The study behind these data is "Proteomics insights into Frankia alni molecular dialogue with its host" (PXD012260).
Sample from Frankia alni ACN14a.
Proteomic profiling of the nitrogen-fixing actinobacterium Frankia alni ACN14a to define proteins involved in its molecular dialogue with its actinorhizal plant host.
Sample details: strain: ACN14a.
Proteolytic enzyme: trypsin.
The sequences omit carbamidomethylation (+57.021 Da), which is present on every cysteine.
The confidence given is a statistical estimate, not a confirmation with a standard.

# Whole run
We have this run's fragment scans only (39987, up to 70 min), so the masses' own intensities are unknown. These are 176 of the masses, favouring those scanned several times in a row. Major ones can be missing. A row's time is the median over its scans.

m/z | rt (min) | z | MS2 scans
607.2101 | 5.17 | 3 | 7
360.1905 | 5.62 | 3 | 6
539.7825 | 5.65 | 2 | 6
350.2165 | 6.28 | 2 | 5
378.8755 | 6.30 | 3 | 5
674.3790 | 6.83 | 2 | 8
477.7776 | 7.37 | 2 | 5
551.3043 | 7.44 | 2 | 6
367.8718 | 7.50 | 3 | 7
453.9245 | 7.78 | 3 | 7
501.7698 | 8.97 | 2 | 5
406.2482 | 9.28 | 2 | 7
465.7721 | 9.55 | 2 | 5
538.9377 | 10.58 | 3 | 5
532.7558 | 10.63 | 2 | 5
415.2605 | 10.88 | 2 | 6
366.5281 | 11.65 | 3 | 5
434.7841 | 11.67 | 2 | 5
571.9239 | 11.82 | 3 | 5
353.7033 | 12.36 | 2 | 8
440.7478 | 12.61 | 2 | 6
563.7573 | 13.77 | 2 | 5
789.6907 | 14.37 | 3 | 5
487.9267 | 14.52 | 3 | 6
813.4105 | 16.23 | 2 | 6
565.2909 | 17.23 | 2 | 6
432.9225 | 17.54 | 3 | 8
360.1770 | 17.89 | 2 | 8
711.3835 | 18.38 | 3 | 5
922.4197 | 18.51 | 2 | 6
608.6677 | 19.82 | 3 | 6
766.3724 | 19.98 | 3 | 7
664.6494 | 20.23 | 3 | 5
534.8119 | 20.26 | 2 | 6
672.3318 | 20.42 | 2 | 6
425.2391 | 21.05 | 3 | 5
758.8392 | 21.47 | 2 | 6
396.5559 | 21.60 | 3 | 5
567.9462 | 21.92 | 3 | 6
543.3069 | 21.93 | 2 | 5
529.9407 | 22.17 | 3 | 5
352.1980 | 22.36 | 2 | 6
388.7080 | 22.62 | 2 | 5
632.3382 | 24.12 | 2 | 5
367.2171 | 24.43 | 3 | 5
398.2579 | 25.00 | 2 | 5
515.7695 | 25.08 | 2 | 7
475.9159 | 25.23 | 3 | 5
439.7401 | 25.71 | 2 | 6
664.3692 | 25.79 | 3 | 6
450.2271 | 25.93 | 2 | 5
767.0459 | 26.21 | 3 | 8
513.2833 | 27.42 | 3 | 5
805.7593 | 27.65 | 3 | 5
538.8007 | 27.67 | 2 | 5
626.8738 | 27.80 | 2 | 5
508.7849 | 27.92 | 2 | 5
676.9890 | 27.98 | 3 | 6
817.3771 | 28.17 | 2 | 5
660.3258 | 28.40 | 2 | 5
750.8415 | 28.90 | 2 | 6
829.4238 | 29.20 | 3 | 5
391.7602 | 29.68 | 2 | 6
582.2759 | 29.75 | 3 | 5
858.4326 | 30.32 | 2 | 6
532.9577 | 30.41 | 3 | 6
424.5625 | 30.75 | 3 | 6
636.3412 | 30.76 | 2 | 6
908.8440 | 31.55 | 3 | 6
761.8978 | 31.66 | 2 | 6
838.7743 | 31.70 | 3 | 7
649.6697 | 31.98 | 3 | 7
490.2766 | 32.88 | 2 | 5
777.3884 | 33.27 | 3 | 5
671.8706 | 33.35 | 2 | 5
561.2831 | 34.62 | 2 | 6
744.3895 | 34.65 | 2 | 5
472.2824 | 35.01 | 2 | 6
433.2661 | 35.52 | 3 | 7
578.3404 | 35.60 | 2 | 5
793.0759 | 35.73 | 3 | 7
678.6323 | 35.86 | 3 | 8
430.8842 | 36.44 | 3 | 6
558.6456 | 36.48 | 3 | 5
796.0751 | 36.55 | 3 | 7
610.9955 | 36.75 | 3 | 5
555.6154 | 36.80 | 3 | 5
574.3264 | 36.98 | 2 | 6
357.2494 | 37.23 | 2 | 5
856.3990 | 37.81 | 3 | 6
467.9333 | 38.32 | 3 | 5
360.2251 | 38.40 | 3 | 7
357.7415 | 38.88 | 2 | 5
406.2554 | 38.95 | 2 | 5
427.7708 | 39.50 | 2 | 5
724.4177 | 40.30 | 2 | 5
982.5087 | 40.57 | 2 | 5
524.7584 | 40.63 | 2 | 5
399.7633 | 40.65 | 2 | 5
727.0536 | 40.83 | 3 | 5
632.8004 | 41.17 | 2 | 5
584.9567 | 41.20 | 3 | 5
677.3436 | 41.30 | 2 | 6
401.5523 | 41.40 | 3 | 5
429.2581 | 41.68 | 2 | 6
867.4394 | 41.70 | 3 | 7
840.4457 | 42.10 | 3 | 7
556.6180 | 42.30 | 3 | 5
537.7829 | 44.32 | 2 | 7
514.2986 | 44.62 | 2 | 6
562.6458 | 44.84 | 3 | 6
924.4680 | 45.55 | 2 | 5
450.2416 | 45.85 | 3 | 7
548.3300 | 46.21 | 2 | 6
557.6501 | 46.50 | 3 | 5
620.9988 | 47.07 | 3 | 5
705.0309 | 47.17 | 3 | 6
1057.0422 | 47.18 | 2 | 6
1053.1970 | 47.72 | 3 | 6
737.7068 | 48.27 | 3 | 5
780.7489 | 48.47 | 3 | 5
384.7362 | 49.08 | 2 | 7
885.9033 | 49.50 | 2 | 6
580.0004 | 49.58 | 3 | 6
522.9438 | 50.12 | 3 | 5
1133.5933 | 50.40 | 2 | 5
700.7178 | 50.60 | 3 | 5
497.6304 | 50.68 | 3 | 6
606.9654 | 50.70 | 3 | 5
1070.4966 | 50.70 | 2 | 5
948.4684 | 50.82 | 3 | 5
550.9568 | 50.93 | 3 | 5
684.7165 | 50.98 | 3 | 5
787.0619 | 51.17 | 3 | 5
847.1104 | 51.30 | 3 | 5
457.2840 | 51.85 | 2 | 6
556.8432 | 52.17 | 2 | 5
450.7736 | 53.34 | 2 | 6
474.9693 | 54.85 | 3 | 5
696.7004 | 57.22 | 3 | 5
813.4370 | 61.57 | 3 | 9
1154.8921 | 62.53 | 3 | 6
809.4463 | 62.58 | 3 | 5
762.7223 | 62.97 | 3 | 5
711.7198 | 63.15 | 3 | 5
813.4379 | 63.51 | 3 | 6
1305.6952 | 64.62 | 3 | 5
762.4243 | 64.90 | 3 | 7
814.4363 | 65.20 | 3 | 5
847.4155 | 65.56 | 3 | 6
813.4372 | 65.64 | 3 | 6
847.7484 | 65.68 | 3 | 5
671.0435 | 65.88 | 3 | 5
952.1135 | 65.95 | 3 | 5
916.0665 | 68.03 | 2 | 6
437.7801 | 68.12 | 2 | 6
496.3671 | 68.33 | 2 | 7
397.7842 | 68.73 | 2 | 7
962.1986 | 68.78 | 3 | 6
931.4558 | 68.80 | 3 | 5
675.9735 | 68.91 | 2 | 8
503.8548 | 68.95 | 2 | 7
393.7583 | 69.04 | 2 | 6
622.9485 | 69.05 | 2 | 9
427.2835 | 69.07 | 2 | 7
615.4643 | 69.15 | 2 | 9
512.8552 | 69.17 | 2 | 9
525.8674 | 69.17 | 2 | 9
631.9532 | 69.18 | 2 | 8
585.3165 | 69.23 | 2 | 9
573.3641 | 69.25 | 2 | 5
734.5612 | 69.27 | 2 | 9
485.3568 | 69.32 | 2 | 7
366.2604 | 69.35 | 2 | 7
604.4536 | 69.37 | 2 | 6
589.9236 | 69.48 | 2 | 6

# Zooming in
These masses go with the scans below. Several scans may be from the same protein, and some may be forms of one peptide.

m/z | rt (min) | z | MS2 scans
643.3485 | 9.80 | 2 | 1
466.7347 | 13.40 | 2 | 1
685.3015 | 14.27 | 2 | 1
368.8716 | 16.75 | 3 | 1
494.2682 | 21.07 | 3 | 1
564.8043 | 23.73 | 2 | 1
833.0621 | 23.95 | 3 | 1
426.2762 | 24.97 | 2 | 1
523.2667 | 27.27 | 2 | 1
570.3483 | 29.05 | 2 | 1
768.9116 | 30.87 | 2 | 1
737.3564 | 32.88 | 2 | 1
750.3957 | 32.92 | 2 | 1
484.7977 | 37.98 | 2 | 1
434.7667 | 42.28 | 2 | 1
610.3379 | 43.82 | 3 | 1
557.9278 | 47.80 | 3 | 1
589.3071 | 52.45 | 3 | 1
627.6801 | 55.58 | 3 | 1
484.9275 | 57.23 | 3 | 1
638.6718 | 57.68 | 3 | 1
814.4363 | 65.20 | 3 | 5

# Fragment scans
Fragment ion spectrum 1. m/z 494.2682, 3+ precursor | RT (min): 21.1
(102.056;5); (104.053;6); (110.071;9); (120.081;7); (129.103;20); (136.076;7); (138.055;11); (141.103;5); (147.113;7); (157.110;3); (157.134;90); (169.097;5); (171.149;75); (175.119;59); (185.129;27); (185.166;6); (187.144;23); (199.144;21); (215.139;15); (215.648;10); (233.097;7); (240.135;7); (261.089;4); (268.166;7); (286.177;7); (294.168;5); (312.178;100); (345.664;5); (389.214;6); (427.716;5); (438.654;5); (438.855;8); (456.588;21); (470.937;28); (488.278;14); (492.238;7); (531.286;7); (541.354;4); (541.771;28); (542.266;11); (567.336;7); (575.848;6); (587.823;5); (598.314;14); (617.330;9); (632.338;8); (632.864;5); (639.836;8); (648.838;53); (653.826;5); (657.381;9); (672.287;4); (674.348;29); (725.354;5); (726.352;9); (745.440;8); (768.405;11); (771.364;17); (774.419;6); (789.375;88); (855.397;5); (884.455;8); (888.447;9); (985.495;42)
Shortlist:
- AITLVESSRPDHR, probability 0.99
From: ATPase/kinase associated with arginine transport (argK, Q0RFZ9)
Peak assignments: {"312.178": "y2", "157.134": "a2", "175.119": "y1", "648.838": "y11 2+", "541.771": "y9 2+", "185.129": "b2", "598.314": "y10 2+", "110.071": "imm(H)", "639.836": "y11-H2O 2+", "492.238": "y8 2+", "286.177": "b3", "268.166": "b3-H2O", "102.056": "imm(E)", "294.168": "y2-H2O", "427.716": "y7 2+", "157.110": "y1-H2O"}

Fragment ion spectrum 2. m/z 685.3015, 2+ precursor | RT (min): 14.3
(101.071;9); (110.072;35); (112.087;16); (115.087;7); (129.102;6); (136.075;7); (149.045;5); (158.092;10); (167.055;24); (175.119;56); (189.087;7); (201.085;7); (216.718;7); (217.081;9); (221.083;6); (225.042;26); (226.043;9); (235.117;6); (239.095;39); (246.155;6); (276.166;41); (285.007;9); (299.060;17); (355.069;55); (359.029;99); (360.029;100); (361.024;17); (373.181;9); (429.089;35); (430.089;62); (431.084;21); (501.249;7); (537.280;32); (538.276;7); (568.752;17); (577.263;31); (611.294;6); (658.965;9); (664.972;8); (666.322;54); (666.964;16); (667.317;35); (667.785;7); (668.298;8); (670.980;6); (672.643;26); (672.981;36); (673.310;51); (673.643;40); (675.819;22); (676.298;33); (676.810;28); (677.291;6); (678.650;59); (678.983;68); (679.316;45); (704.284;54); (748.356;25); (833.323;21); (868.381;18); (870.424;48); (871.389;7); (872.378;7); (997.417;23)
Shortlist:
- SERESDEFGTGR, probability 0.99
From: 2-C-methyl-D-erythritol 4-phosphate cytidylyltransferase (FRAAL6243, Q0RCF9)
Peak assignments: {"175.119": "y1", "704.284": "b6", "666.322": "y6", "676.298": "precursor-H2O 2+", "537.280": "y5", "577.263": "y10 2+", "997.417": "y9", "833.323": "b7", "868.381": "y8", "568.752": "y10-NH3 2+", "112.087": "imm(R-NH3)", "158.092": "y1-NH3", "373.181": "b3", "217.081": "b2", "189.087": "a2"}

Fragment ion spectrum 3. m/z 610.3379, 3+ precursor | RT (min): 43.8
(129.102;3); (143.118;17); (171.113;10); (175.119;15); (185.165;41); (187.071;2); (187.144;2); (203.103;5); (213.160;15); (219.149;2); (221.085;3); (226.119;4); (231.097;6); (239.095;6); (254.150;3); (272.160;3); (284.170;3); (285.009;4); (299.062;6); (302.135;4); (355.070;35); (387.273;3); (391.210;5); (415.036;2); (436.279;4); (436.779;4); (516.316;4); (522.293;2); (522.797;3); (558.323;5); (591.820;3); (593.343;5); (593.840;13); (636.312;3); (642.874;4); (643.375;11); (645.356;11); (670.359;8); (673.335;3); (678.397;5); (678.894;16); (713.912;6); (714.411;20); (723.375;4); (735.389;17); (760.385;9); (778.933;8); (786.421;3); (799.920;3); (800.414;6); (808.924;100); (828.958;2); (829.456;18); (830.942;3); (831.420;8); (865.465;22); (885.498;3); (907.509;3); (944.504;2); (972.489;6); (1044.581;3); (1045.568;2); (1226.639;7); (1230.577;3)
Shortlist:
- VLFSRPGQLADEEIVR, probability 0.99
From: RNA-binding protein (FRAAL5101, Q0RFK2)
Peak assignments: {"808.924": "y14 2+", "185.165": "a2", "865.465": "y15 2+", "735.389": "y13 2+", "175.119": "y1", "213.160": "b2", "645.356": "y5", "760.385": "y6", "831.420": "y7", "1226.639": "y11", "800.414": "y14-NH3 2+", "391.210": "int. FSR", "516.316": "y4", "885.498": "b8", "387.273": "y3", "799.920": "y14-H2O 2+", "944.504": "y8", "187.071": "int. AD"}

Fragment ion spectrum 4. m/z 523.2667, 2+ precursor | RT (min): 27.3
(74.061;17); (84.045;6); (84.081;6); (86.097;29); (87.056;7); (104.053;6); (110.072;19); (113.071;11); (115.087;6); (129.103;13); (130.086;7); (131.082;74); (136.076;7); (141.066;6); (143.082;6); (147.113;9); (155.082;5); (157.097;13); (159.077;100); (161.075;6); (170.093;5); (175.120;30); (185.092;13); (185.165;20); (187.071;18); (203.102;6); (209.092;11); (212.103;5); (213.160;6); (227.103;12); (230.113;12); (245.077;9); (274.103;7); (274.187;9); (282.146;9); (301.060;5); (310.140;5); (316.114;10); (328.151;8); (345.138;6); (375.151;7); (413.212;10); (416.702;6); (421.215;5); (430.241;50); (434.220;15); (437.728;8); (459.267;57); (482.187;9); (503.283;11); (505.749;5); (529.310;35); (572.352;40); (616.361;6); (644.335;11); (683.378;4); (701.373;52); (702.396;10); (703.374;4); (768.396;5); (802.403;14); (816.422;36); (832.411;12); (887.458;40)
Shortlist:
- SAADELGQVR, probability 0.99
From: RNA-binding protein (FRAAL5101, Q0RFK2)
Peak assignments: {"159.077": "b2", "131.082": "a2", "459.267": "y4", "887.458": "y8", "572.352": "y5", "816.422": "y7", "175.120": "y1", "86.097": "imm(L/I)", "187.071": "int. AD", "230.113": "b3", "316.114": "int. ADE", "245.077": "int. DE", "274.187": "y2", "115.087": "int. AA-CO", "141.066": "b2-H2O", "345.138": "b4", "143.082": "int. AA", "84.045": "imm(E-H2O)", "212.103": "b3-H2O", "683.378": "y6-H2O"}

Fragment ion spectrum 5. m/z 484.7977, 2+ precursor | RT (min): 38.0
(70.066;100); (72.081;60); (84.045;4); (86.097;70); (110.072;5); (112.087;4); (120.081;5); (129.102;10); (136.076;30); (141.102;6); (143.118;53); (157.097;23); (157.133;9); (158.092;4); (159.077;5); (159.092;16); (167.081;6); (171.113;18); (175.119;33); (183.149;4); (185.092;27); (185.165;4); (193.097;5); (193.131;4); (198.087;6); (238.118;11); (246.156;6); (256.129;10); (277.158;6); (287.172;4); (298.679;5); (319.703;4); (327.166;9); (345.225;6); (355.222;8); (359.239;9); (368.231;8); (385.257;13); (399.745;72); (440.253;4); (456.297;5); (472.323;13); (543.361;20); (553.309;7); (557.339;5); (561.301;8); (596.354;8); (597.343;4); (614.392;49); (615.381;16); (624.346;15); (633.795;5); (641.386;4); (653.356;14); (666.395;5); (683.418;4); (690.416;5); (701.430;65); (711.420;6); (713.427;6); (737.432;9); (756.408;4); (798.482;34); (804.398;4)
Shortlist:
- AVPSAALLAR, probability 0.99
From: RNA-binding protein (FRAAL5101, Q0RFK2)
Peak assignments: {"70.066": "imm(P)", "399.745": "y8 2+", "86.097": "imm(L/I)", "701.430": "y7", "72.081": "imm(V)", "143.118": "a2", "614.392": "y6", "798.482": "y8", "175.119": "y1", "185.092": "int. PS", "157.097": "int. PS-CO", "543.361": "y5", "171.113": "b2", "472.323": "y4", "238.118": "int. PSA-H2O", "256.129": "int. PSA", "327.166": "int. PSAA", "359.239": "y3", "246.156": "y2", "167.081": "int. PS-H2O", "159.077": "int. SA", "440.253": "int. PSAAL", "112.087": "imm(R-NH3)", "158.092": "y1-NH3", "683.418": "y7-H2O"}
Probably co-isolated: APGRLEIVGTAPLR (3+, m/z 483.96): y3 385.257, y5 557.339, b6 624.346, y7 713.427, b7 737.432

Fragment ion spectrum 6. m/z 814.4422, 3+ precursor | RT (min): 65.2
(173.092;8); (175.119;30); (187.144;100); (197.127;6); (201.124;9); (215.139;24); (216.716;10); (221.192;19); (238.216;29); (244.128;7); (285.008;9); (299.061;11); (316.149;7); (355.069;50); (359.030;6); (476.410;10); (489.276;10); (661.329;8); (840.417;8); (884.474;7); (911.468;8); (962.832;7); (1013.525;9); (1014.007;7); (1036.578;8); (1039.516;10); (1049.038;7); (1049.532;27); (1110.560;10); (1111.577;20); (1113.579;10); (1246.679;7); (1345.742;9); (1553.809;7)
Shortlist: none found

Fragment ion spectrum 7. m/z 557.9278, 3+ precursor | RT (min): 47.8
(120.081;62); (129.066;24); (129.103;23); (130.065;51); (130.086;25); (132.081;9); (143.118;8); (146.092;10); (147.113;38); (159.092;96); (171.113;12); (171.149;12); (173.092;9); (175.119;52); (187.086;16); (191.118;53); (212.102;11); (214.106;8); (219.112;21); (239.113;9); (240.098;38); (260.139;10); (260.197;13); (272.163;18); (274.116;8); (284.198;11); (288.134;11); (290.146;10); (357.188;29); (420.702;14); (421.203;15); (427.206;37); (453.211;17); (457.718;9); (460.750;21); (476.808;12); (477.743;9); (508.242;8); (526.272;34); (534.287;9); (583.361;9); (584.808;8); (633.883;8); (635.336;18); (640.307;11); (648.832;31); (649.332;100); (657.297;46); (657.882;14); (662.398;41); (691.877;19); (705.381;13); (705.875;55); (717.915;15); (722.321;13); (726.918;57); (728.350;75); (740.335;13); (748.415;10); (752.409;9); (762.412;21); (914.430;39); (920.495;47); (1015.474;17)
Shortlist:
- QQVDWTWAMVHDR, probability 0.99
From: ATPase/kinase associated with arginine transport (argK, Q0RFZ9)
Peak assignments: {"159.092": "imm(W)", "728.350": "y6", "175.119": "y1", "657.297": "b5", "914.430": "y7", "240.098": "b2-NH3", "427.206": "y3", "526.272": "y4", "453.211": "b4-H2O", "740.335": "b6-H2O", "290.146": "y2", "457.718": "y7 2+", "239.113": "b2-H2O", "214.106": "y3 2+", "508.242": "y8 2+"}

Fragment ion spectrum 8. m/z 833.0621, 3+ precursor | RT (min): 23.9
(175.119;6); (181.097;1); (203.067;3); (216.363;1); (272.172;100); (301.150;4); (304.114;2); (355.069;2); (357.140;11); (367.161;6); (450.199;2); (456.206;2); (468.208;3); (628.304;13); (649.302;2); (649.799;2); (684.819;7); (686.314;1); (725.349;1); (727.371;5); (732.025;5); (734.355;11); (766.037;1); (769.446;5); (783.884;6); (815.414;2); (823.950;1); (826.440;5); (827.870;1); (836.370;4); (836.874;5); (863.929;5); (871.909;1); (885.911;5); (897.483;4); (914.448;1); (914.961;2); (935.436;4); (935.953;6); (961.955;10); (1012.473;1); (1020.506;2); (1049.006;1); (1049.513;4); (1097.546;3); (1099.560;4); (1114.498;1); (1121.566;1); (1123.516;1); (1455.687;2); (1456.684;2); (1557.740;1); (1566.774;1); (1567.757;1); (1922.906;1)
Shortlist:
- SDTPGPDTPGHTAAASHAVVPGSDPR, probability 0.99
From: Allophanate hydrolase (FRAAL4907, Q0RG41)
Peak assignments: {"272.172": "y2", "628.304": "y6", "357.140": "int. PGSD", "175.119": "y1", "367.161": "int. PGPD", "863.929": "y18 2+", "826.440": "y8", "885.911": "b19 2+", "727.371": "y7", "732.025": "y23 3+", "836.874": "b18 2+ isotope", "897.483": "y9", "301.150": "int. AAAS", "935.436": "b20 2+", "836.370": "b18 2+", "1097.546": "y23 2+", "468.208": "int. PGPDT", "203.067": "b2", "815.414": "y17 2+", "304.114": "b3", "1020.506": "y21 2+", "1012.473": "b22 2+", "1121.566": "y11", "1049.006": "y22 2+", "914.448": "y19 2+"}

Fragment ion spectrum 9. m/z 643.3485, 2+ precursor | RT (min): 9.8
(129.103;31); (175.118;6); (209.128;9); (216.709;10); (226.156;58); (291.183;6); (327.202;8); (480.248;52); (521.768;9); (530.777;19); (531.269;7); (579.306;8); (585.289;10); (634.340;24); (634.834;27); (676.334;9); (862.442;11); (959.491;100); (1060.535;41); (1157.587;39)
Shortlist: unidentified

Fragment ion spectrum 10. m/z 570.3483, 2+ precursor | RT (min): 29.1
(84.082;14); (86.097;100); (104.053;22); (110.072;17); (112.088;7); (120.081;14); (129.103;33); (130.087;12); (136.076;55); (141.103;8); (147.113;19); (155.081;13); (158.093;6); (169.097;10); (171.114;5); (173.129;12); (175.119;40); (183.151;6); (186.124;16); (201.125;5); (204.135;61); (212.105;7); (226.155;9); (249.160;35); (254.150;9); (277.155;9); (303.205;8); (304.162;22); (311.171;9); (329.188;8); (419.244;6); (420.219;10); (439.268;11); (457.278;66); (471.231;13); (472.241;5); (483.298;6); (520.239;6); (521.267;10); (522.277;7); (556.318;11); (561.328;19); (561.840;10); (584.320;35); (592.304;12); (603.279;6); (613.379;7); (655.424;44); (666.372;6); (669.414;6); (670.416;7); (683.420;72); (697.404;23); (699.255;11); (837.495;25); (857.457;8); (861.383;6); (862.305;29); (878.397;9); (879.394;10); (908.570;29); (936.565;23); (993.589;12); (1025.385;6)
Shortlist:
- RVGITGVPGVGK, probability 0.90
From: ATPase/kinase associated with arginine transport (argK, Q0RFZ9)
Peak assignments: {"86.097": "imm(L/I)", "683.420": "b7", "457.278": "y5", "204.135": "y2", "655.424": "a7", "129.103": "y1-H2O", "908.570": "a10", "837.495": "b9", "936.565": "b10", "147.113": "y1", "186.124": "y2-H2O", "84.082": "imm(K-NH3)", "130.087": "y1-NH3", "993.589": "b11", "561.840": "precursor-NH3 2+", "311.171": "int. GVPG", "254.150": "int. GVP", "303.205": "y3", "112.088": "imm(R-NH3)", "483.298": "y11-H2O 2+"}

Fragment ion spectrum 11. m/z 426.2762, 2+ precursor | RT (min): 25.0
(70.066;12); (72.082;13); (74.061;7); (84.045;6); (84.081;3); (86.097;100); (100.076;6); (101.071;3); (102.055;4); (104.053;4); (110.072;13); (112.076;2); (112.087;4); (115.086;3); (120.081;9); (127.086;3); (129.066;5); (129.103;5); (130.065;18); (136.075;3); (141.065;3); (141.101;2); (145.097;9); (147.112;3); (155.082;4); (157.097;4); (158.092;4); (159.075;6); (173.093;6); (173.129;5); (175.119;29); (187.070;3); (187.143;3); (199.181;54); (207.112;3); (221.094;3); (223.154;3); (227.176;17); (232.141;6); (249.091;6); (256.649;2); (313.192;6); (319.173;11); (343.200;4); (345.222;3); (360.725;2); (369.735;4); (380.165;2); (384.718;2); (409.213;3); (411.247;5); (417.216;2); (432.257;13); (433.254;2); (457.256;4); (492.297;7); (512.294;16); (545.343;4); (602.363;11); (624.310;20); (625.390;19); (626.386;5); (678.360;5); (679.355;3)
Shortlist:
- LLLTHVR, probability 0.99
From: 2-C-methyl-D-erythritol 4-phosphate cytidylyltransferase (FRAAL6243, Q0RCF9)
Peak assignments: {"86.097": "imm(L/I)", "199.181": "a2", "175.119": "y1", "227.176": "b2", "512.294": "y4", "72.082": "imm(V)", "110.072": "imm(H)", "74.061": "imm(T)", "313.192": "y5 2+", "411.247": "y3", "112.087": "imm(R-NH3)", "158.092": "y1-NH3", "369.735": "y6 2+", "360.725": "y6-H2O 2+", "256.649": "y4 2+"}

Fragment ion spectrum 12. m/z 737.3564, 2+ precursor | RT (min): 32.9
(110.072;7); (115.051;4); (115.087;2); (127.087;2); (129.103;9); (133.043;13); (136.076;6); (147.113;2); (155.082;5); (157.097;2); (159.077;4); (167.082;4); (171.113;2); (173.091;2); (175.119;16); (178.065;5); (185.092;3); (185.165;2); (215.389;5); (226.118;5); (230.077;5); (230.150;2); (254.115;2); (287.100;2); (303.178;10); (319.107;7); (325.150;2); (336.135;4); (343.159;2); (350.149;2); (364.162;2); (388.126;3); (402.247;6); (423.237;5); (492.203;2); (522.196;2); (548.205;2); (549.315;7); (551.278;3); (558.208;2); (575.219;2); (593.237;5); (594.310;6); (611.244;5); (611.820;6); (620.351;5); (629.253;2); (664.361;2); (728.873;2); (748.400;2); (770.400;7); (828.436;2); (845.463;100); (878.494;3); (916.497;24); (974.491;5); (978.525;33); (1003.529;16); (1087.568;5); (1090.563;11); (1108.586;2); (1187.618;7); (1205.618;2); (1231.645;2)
Shortlist:
- GGDGPSSAPQAFVGAR, probability 0.99
From: RNA-binding protein (FRAAL5101, Q0RFK2)
Peak assignments: {"845.463": "y8", "916.497": "y9", "1003.529": "y10", "175.119": "y1", "1090.563": "y11", "303.178": "y3", "129.103": "int. VG-CO", "1187.618": "y12", "549.315": "y5", "594.310": "y12 2+", "402.247": "y4", "620.351": "y6", "611.244": "b8-H2O", "230.077": "b3", "155.082": "int. GP", "423.237": "y8 2+", "226.118": "int. PQ", "159.077": "int. SA", "167.082": "int. PS-H2O", "115.051": "b2", "185.092": "int. PS", "629.253": "b8", "157.097": "int. VG", "343.159": "int. PSSA", "287.100": "b4", "127.087": "int. GP-CO", "828.436": "y8-NH3"}

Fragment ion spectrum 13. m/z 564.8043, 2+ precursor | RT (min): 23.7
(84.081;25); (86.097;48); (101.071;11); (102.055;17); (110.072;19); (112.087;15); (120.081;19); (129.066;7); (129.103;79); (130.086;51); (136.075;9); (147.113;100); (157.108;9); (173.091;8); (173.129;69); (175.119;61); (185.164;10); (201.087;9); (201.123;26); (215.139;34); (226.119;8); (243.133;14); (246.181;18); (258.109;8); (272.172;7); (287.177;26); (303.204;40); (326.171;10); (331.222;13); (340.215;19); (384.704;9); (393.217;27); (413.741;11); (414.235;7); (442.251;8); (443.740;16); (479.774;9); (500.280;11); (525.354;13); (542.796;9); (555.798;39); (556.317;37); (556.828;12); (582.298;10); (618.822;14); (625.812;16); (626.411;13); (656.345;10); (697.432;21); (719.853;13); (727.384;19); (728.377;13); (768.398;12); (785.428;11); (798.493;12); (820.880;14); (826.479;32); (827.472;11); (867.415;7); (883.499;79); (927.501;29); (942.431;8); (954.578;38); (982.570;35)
Shortlist:
- EITPDLERR, probability 0.90
From: ATPase/kinase associated with arginine transport (argK, Q0RFZ9)
Peak assignments: {"175.119": "y1", "86.097": "imm(L/I)", "555.798": "precursor-H2O 2+", "556.317": "y4-NH3", "215.139": "a2", "393.217": "y6 2+", "287.177": "y4 2+", "102.055": "a1", "443.740": "y7 2+", "112.087": "imm(R-NH3)", "243.133": "b2", "331.222": "y2", "768.398": "y6-NH3", "785.428": "y6", "500.280": "y8 2+", "326.171": "b3-H2O", "157.108": "y1-H2O", "384.704": "y6-NH3 2+", "442.251": "y3-H2O"}
Probably co-isolated: RAAILTAEGVK (2+, m/z 564.84): y1 147.113, y2 246.181, y3 303.204, b5 525.354, b7 697.432, b8 826.479, b9 883.499, b10 982.570

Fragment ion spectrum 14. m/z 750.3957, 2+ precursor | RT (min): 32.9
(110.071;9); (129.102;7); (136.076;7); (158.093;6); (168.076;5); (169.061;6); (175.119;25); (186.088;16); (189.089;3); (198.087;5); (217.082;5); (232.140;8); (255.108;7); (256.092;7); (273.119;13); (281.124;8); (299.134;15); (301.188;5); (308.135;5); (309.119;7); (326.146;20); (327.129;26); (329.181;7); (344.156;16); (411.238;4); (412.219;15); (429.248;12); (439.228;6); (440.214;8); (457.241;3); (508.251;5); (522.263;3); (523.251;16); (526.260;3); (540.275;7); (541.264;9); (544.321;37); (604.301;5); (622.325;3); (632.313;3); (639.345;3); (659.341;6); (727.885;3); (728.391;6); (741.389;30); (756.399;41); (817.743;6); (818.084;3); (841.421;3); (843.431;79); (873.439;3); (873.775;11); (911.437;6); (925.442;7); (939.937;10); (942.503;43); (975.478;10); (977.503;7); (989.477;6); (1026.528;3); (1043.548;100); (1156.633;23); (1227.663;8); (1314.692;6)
Shortlist:
- QGSAITVSPDGQAIR, probability 0.99
From: Secreted protein (FRAAL0940, Q0RS59)
Peak assignments: {"1043.548": "y10", "843.431": "y8", "942.503": "y9", "756.399": "y7", "544.321": "y5", "741.389": "precursor-H2O 2+", "327.129": "b4-NH3", "175.119": "y1", "1156.633": "y11", "326.146": "b4-H2O", "344.156": "b4", "186.088": "b2", "273.119": "b3", "429.248": "a5", "541.264": "b6-NH3", "440.214": "b5-NH3", "1227.663": "y12", "256.092": "b3-NH3", "329.181": "int. GSAI", "540.275": "b6-H2O", "255.108": "b3-H2O", "439.228": "b5-H2O", "158.093": "a2", "169.061": "b2-NH3", "1314.692": "y13", "659.341": "y6", "168.076": "b2-H2O", "457.241": "b5", "639.345": "b7-H2O", "1026.528": "y10-NH3"}

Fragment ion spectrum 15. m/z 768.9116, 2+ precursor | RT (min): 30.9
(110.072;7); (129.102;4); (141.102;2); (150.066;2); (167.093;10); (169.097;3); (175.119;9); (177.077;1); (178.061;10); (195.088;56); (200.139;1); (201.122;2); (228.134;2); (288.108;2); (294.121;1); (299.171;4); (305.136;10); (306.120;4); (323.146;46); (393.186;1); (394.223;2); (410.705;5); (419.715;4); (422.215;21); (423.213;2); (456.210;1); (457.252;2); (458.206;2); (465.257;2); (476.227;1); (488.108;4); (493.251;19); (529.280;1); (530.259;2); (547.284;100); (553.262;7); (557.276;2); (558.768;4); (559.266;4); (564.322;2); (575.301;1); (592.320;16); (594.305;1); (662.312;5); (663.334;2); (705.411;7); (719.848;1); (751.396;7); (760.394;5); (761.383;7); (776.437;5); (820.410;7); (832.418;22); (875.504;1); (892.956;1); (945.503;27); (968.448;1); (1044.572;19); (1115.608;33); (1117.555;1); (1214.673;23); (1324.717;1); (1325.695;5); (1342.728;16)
Shortlist:
- GHQVAVLAVDPSSTR, probability 0.99
From: ATPase/kinase associated with arginine transport (argK, Q0RFZ9)
Peak assignments: {"547.284": "y5", "195.088": "b2", "323.146": "b3", "1115.608": "y11", "945.503": "y9", "1214.673": "y12", "832.418": "y8", "422.215": "b4", "493.251": "b5", "1044.572": "y10", "1342.728": "y13", "592.320": "b6", "305.136": "b3-H2O", "167.093": "a2", "175.119": "y1", "761.383": "y7", "110.072": "imm(H)", "705.411": "b7", "662.312": "y6", "760.394": "precursor-NH3 2+", "1325.695": "y13-NH3", "776.437": "b8", "306.120": "b3-NH3", "299.171": "int. QVA", "228.134": "int. QV", "564.322": "a6", "530.259": "y5-NH3", "394.223": "a4", "465.257": "a5", "200.139": "int. QV-CO", "1324.717": "y13-H2O", "575.301": "b6-NH3", "476.227": "b5-NH3", "177.077": "b2-H2O", "875.504": "b9", "529.280": "y5-H2O"}

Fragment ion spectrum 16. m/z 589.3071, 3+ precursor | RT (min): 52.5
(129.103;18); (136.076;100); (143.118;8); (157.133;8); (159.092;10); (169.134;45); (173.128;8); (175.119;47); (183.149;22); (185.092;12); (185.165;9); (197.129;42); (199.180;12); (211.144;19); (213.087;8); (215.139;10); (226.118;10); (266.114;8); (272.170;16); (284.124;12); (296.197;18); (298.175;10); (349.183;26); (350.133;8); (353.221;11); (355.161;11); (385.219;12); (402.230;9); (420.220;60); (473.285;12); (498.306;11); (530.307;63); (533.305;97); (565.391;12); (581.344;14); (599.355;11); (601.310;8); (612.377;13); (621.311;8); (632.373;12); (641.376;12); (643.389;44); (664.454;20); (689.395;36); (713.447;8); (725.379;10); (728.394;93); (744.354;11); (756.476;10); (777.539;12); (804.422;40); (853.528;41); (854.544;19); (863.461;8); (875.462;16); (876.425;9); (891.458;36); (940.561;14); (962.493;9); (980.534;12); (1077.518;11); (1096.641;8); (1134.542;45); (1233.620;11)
Shortlist:
- RIDLTEYADGVLASSR, probability 0.99
From: ATPase/kinase associated with arginine transport (argK, Q0RFZ9)
Peak assignments: {"136.076": "imm(Y)", "533.305": "y5", "728.394": "b6", "420.220": "y4", "175.119": "y1", "1134.542": "b10", "197.129": "int. LT-H2O", "804.422": "y8", "689.395": "y7", "891.458": "b7", "349.183": "y3", "875.462": "y9", "581.344": "b5-H2O", "632.373": "y6", "385.219": "b3", "498.306": "b4", "1077.518": "b9", "599.355": "b5", "1233.620": "b11", "215.139": "int. LT", "962.493": "b8", "863.461": "a7", "350.133": "int. YAD"}
Probably co-isolated: ETAAPVVGVSPIIGGAAVR (3+, m/z 588.67): y5 473.285, y6 530.307, y7 643.389, b8 725.379, y8 756.476, y9 853.528, y10 940.561

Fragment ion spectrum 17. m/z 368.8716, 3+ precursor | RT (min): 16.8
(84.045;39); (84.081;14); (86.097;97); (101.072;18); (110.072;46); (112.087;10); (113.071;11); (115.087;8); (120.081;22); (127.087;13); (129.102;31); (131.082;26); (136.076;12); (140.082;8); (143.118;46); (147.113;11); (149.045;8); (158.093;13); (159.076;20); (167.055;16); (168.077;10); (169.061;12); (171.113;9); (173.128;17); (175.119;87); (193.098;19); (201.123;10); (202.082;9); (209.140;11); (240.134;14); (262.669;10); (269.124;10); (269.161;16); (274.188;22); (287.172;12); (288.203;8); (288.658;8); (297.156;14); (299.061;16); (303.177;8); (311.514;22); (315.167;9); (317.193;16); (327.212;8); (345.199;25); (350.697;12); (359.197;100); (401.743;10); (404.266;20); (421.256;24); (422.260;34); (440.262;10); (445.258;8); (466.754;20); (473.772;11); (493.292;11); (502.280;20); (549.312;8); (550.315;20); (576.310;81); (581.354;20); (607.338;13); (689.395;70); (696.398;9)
Shortlist:
- TGGSILGDKTR, probability 0.99
From: ATPase/kinase associated with arginine transport (argK, Q0RFZ9)
Peak assignments: {"86.097": "imm(L/I)", "175.119": "y1", "576.310": "y5", "689.395": "y6", "131.082": "a2", "345.199": "y6 2+", "502.280": "y10 2+", "159.076": "b2", "404.266": "y3", "84.081": "imm(K-NH3)", "158.093": "y1-NH3", "473.772": "y9 2+", "112.087": "imm(R-NH3)", "401.743": "y7 2+", "315.167": "int. GGSI", "202.082": "int. GGS", "288.658": "y5 2+", "445.258": "y8 2+"}

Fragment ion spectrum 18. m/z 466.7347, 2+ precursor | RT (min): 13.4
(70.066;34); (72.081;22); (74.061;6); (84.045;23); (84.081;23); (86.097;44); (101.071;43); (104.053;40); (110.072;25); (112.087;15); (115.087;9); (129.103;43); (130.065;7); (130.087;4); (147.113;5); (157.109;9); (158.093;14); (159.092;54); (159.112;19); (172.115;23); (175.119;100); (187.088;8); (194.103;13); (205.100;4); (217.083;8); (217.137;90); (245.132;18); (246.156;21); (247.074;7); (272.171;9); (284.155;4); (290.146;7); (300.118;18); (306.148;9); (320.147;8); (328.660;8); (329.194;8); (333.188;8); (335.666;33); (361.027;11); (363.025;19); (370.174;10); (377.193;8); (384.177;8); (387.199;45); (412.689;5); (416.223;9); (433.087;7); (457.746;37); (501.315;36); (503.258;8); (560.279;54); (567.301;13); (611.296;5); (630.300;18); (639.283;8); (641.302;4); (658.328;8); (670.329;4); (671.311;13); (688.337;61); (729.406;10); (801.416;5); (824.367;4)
Shortlist:
- MLQGSSGPR, probability 0.99
From: ATPase/kinase associated with arginine transport (argK, Q0RFZ9)
Peak assignments: {"175.119": "y1", "217.137": "a2", "688.337": "y7", "560.279": "y6", "86.097": "imm(L/I)", "101.071": "imm(Q)", "104.053": "imm(M)", "70.066": "imm(P)", "335.666": "y7-H2O 2+", "84.045": "imm(Q-NH3)", "245.132": "b2", "112.087": "imm(R-NH3)", "158.093": "y1-NH3", "671.311": "y7-NH3", "416.223": "y4", "157.109": "y1-H2O", "272.171": "y2", "329.194": "y3", "503.258": "y5", "801.416": "y8", "670.329": "y7-H2O"}

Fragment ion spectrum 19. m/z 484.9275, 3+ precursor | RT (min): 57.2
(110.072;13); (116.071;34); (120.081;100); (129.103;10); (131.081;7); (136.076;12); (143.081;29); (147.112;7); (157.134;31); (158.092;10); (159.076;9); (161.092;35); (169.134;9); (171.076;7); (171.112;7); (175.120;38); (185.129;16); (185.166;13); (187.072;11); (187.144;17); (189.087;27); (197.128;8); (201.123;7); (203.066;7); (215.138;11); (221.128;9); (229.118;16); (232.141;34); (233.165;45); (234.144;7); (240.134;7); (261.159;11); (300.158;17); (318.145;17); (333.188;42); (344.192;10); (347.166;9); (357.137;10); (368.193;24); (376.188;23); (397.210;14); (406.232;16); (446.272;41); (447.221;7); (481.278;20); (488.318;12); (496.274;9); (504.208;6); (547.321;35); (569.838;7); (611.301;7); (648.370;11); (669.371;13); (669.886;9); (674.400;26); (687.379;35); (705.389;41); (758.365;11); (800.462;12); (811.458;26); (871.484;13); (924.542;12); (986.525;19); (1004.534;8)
Shortlist:
- STFIDALGTTLTGR, probability 0.99
From: ATPase/kinase associated with arginine transport (argK, Q0RFZ9)
Peak assignments: {"120.081": "imm(F)", "233.165": "int. FI-CO", "333.188": "y3", "705.389": "y7", "446.272": "y4", "175.120": "y1", "547.321": "y5", "687.379": "y7-H2O", "161.092": "a2", "232.141": "y2", "157.134": "int. AL-CO", "189.087": "b2", "376.188": "int. FID", "986.525": "y10-H2O", "318.145": "b3-H2O", "187.144": "int. TL-CO", "185.129": "int. AL", "229.118": "int. ID", "800.462": "y8-H2O", "215.138": "int. TL", "648.370": "y6", "187.072": "int. DA", "261.159": "int. FI", "158.092": "y1-NH3", "344.192": "y7-H2O 2+", "159.076": "int. GT", "1004.534": "y10", "197.128": "int. TL-H2O", "131.081": "int. GT-CO", "447.221": "int. FIDA", "171.112": "int. LG", "201.123": "int. ID-CO", "171.076": "b2-H2O"}

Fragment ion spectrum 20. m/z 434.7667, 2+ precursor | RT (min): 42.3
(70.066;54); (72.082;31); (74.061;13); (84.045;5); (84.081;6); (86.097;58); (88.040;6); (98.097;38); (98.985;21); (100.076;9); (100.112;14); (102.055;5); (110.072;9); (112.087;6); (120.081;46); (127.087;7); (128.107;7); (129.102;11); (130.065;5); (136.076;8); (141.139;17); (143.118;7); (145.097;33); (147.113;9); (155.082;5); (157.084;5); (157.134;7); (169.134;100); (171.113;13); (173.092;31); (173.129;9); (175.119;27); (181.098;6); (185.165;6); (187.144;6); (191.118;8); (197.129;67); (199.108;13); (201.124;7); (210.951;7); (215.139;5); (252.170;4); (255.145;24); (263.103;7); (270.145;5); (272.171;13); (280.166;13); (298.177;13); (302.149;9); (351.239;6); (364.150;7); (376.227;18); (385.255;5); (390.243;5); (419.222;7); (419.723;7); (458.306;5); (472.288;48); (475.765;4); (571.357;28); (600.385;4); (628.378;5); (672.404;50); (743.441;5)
Shortlist: unidentified

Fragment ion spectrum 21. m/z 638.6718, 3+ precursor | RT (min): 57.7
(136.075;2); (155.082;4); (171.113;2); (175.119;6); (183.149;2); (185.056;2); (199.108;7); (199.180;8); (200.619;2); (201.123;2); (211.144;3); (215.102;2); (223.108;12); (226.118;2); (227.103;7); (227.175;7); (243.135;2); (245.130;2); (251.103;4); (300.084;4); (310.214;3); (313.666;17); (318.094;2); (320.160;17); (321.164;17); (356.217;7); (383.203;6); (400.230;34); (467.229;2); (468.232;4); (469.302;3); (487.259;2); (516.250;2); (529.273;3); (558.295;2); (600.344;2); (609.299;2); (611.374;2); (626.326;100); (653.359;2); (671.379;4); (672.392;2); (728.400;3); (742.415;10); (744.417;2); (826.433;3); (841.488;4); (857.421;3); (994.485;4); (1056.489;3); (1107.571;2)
Shortlist: no peptide assigned

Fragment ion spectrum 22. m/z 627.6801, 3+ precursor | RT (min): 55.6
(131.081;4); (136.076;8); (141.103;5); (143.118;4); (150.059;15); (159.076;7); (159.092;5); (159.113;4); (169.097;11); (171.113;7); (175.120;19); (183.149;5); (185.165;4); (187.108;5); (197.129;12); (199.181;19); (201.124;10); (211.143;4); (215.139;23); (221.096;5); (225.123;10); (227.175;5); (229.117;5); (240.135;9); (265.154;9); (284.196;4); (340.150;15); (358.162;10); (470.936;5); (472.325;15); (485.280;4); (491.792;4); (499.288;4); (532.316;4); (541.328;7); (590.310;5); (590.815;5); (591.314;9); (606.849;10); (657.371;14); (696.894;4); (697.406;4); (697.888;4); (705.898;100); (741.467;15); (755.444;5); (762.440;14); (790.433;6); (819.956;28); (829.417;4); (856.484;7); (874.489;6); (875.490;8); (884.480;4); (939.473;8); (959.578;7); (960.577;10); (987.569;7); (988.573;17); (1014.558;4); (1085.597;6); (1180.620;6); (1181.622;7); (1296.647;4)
Shortlist:
- ELDLPTMVARPADLLAR, probability 0.99
From: RNA-binding protein (FRAAL5101, Q0RFK2)
Peak assignments: {"705.898": "y13 2+", "819.956": "y15 2+", "215.139": "a2", "175.120": "y1", "199.181": "int. LL-CO", "340.150": "b3-H2O", "472.325": "y4", "762.440": "y14 2+", "657.371": "y12 2+", "169.097": "int. PA", "201.124": "int. LD-CO", "606.849": "y11 2+", "225.123": "b2-H2O", "358.162": "b3", "171.113": "int. VA", "541.328": "y10 2+", "755.444": "y7", "227.175": "int. LL", "141.103": "int. PA-CO", "229.117": "int. LD", "183.149": "int. LP-CO", "143.118": "int. VA-CO", "532.316": "y10-H2O 2+", "491.792": "y9 2+", "211.143": "int. LP", "696.894": "y13-H2O 2+"}

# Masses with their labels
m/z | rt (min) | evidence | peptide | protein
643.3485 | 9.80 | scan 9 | no label | -
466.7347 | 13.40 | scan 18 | MLQGSSGPR | argK
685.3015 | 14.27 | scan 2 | SERESDEFGTGR | 2-C-methyl-D-erythritol 4-phosphate cytidylyltransferase (Q0RCF9)
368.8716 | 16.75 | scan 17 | TGGSILGDKTR | argK
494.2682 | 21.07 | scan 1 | AITLVESSRPDHR | argK
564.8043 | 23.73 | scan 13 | EITPDLERR | argK
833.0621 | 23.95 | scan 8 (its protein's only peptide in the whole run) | SDTPGPDTPGHTAAASHAVVPGSDPR | Allophanate hydrolase (Q0RG41) (rests on one peptide)
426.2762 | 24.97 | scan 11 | LLLTHVR | 2-C-methyl-D-erythritol 4-phosphate cytidylyltransferase (Q0RCF9)
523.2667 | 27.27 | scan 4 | SAADELGQVR | RNA-binding protein (Q0RFK2)
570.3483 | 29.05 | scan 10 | RVGITGVPGVGK | argK
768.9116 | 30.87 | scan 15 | GHQVAVLAVDPSSTR | argK
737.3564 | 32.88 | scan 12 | GGDGPSSAPQAFVGAR | RNA-binding protein (Q0RFK2)
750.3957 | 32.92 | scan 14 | QGSAITVSPDGQAIR | Secreted protein (Q0RS59)
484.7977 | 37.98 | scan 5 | AVPSAALLAR | RNA-binding protein (Q0RFK2)
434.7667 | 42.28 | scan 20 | no label | -
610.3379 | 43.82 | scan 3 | VLFSRPGQLADEEIVR | RNA-binding protein (Q0RFK2)
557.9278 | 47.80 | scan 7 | QQVDWTWAMVHDR | argK
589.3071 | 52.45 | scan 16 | RIDLTEYADGVLASSR | argK
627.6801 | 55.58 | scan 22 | ELDLPTMVARPADLLAR | RNA-binding protein (Q0RFK2)
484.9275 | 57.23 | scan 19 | STFIDALGTTLTGR | argK
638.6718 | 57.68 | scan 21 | no label | -
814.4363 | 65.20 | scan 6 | no label | -

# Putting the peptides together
- Scans 1, 7, 10, 13, 15, 16, 17, 18 and 19: 9 peptides of ATPase/kinase associated with arginine transport (argK, Q0RFZ9). These scans cover residues 4-19, 25-37, 56-107, 223-231, 275-287 and 300-308 of its 338 residues.
- Scans 2 and 11: 2 peptides of 2-C-methyl-D-erythritol 4-phosphate cytidylyltransferase (FRAAL6243, Q0RCF9). These scans cover residues 261-279 of its 284 residues.
- Scans 3, 4, 5, 12 and 22: 5 peptides of RNA-binding protein (FRAAL5101, Q0RFK2). These scans cover residues 147-156, 261-293, 378-393 and 424-433 of its 436 residues.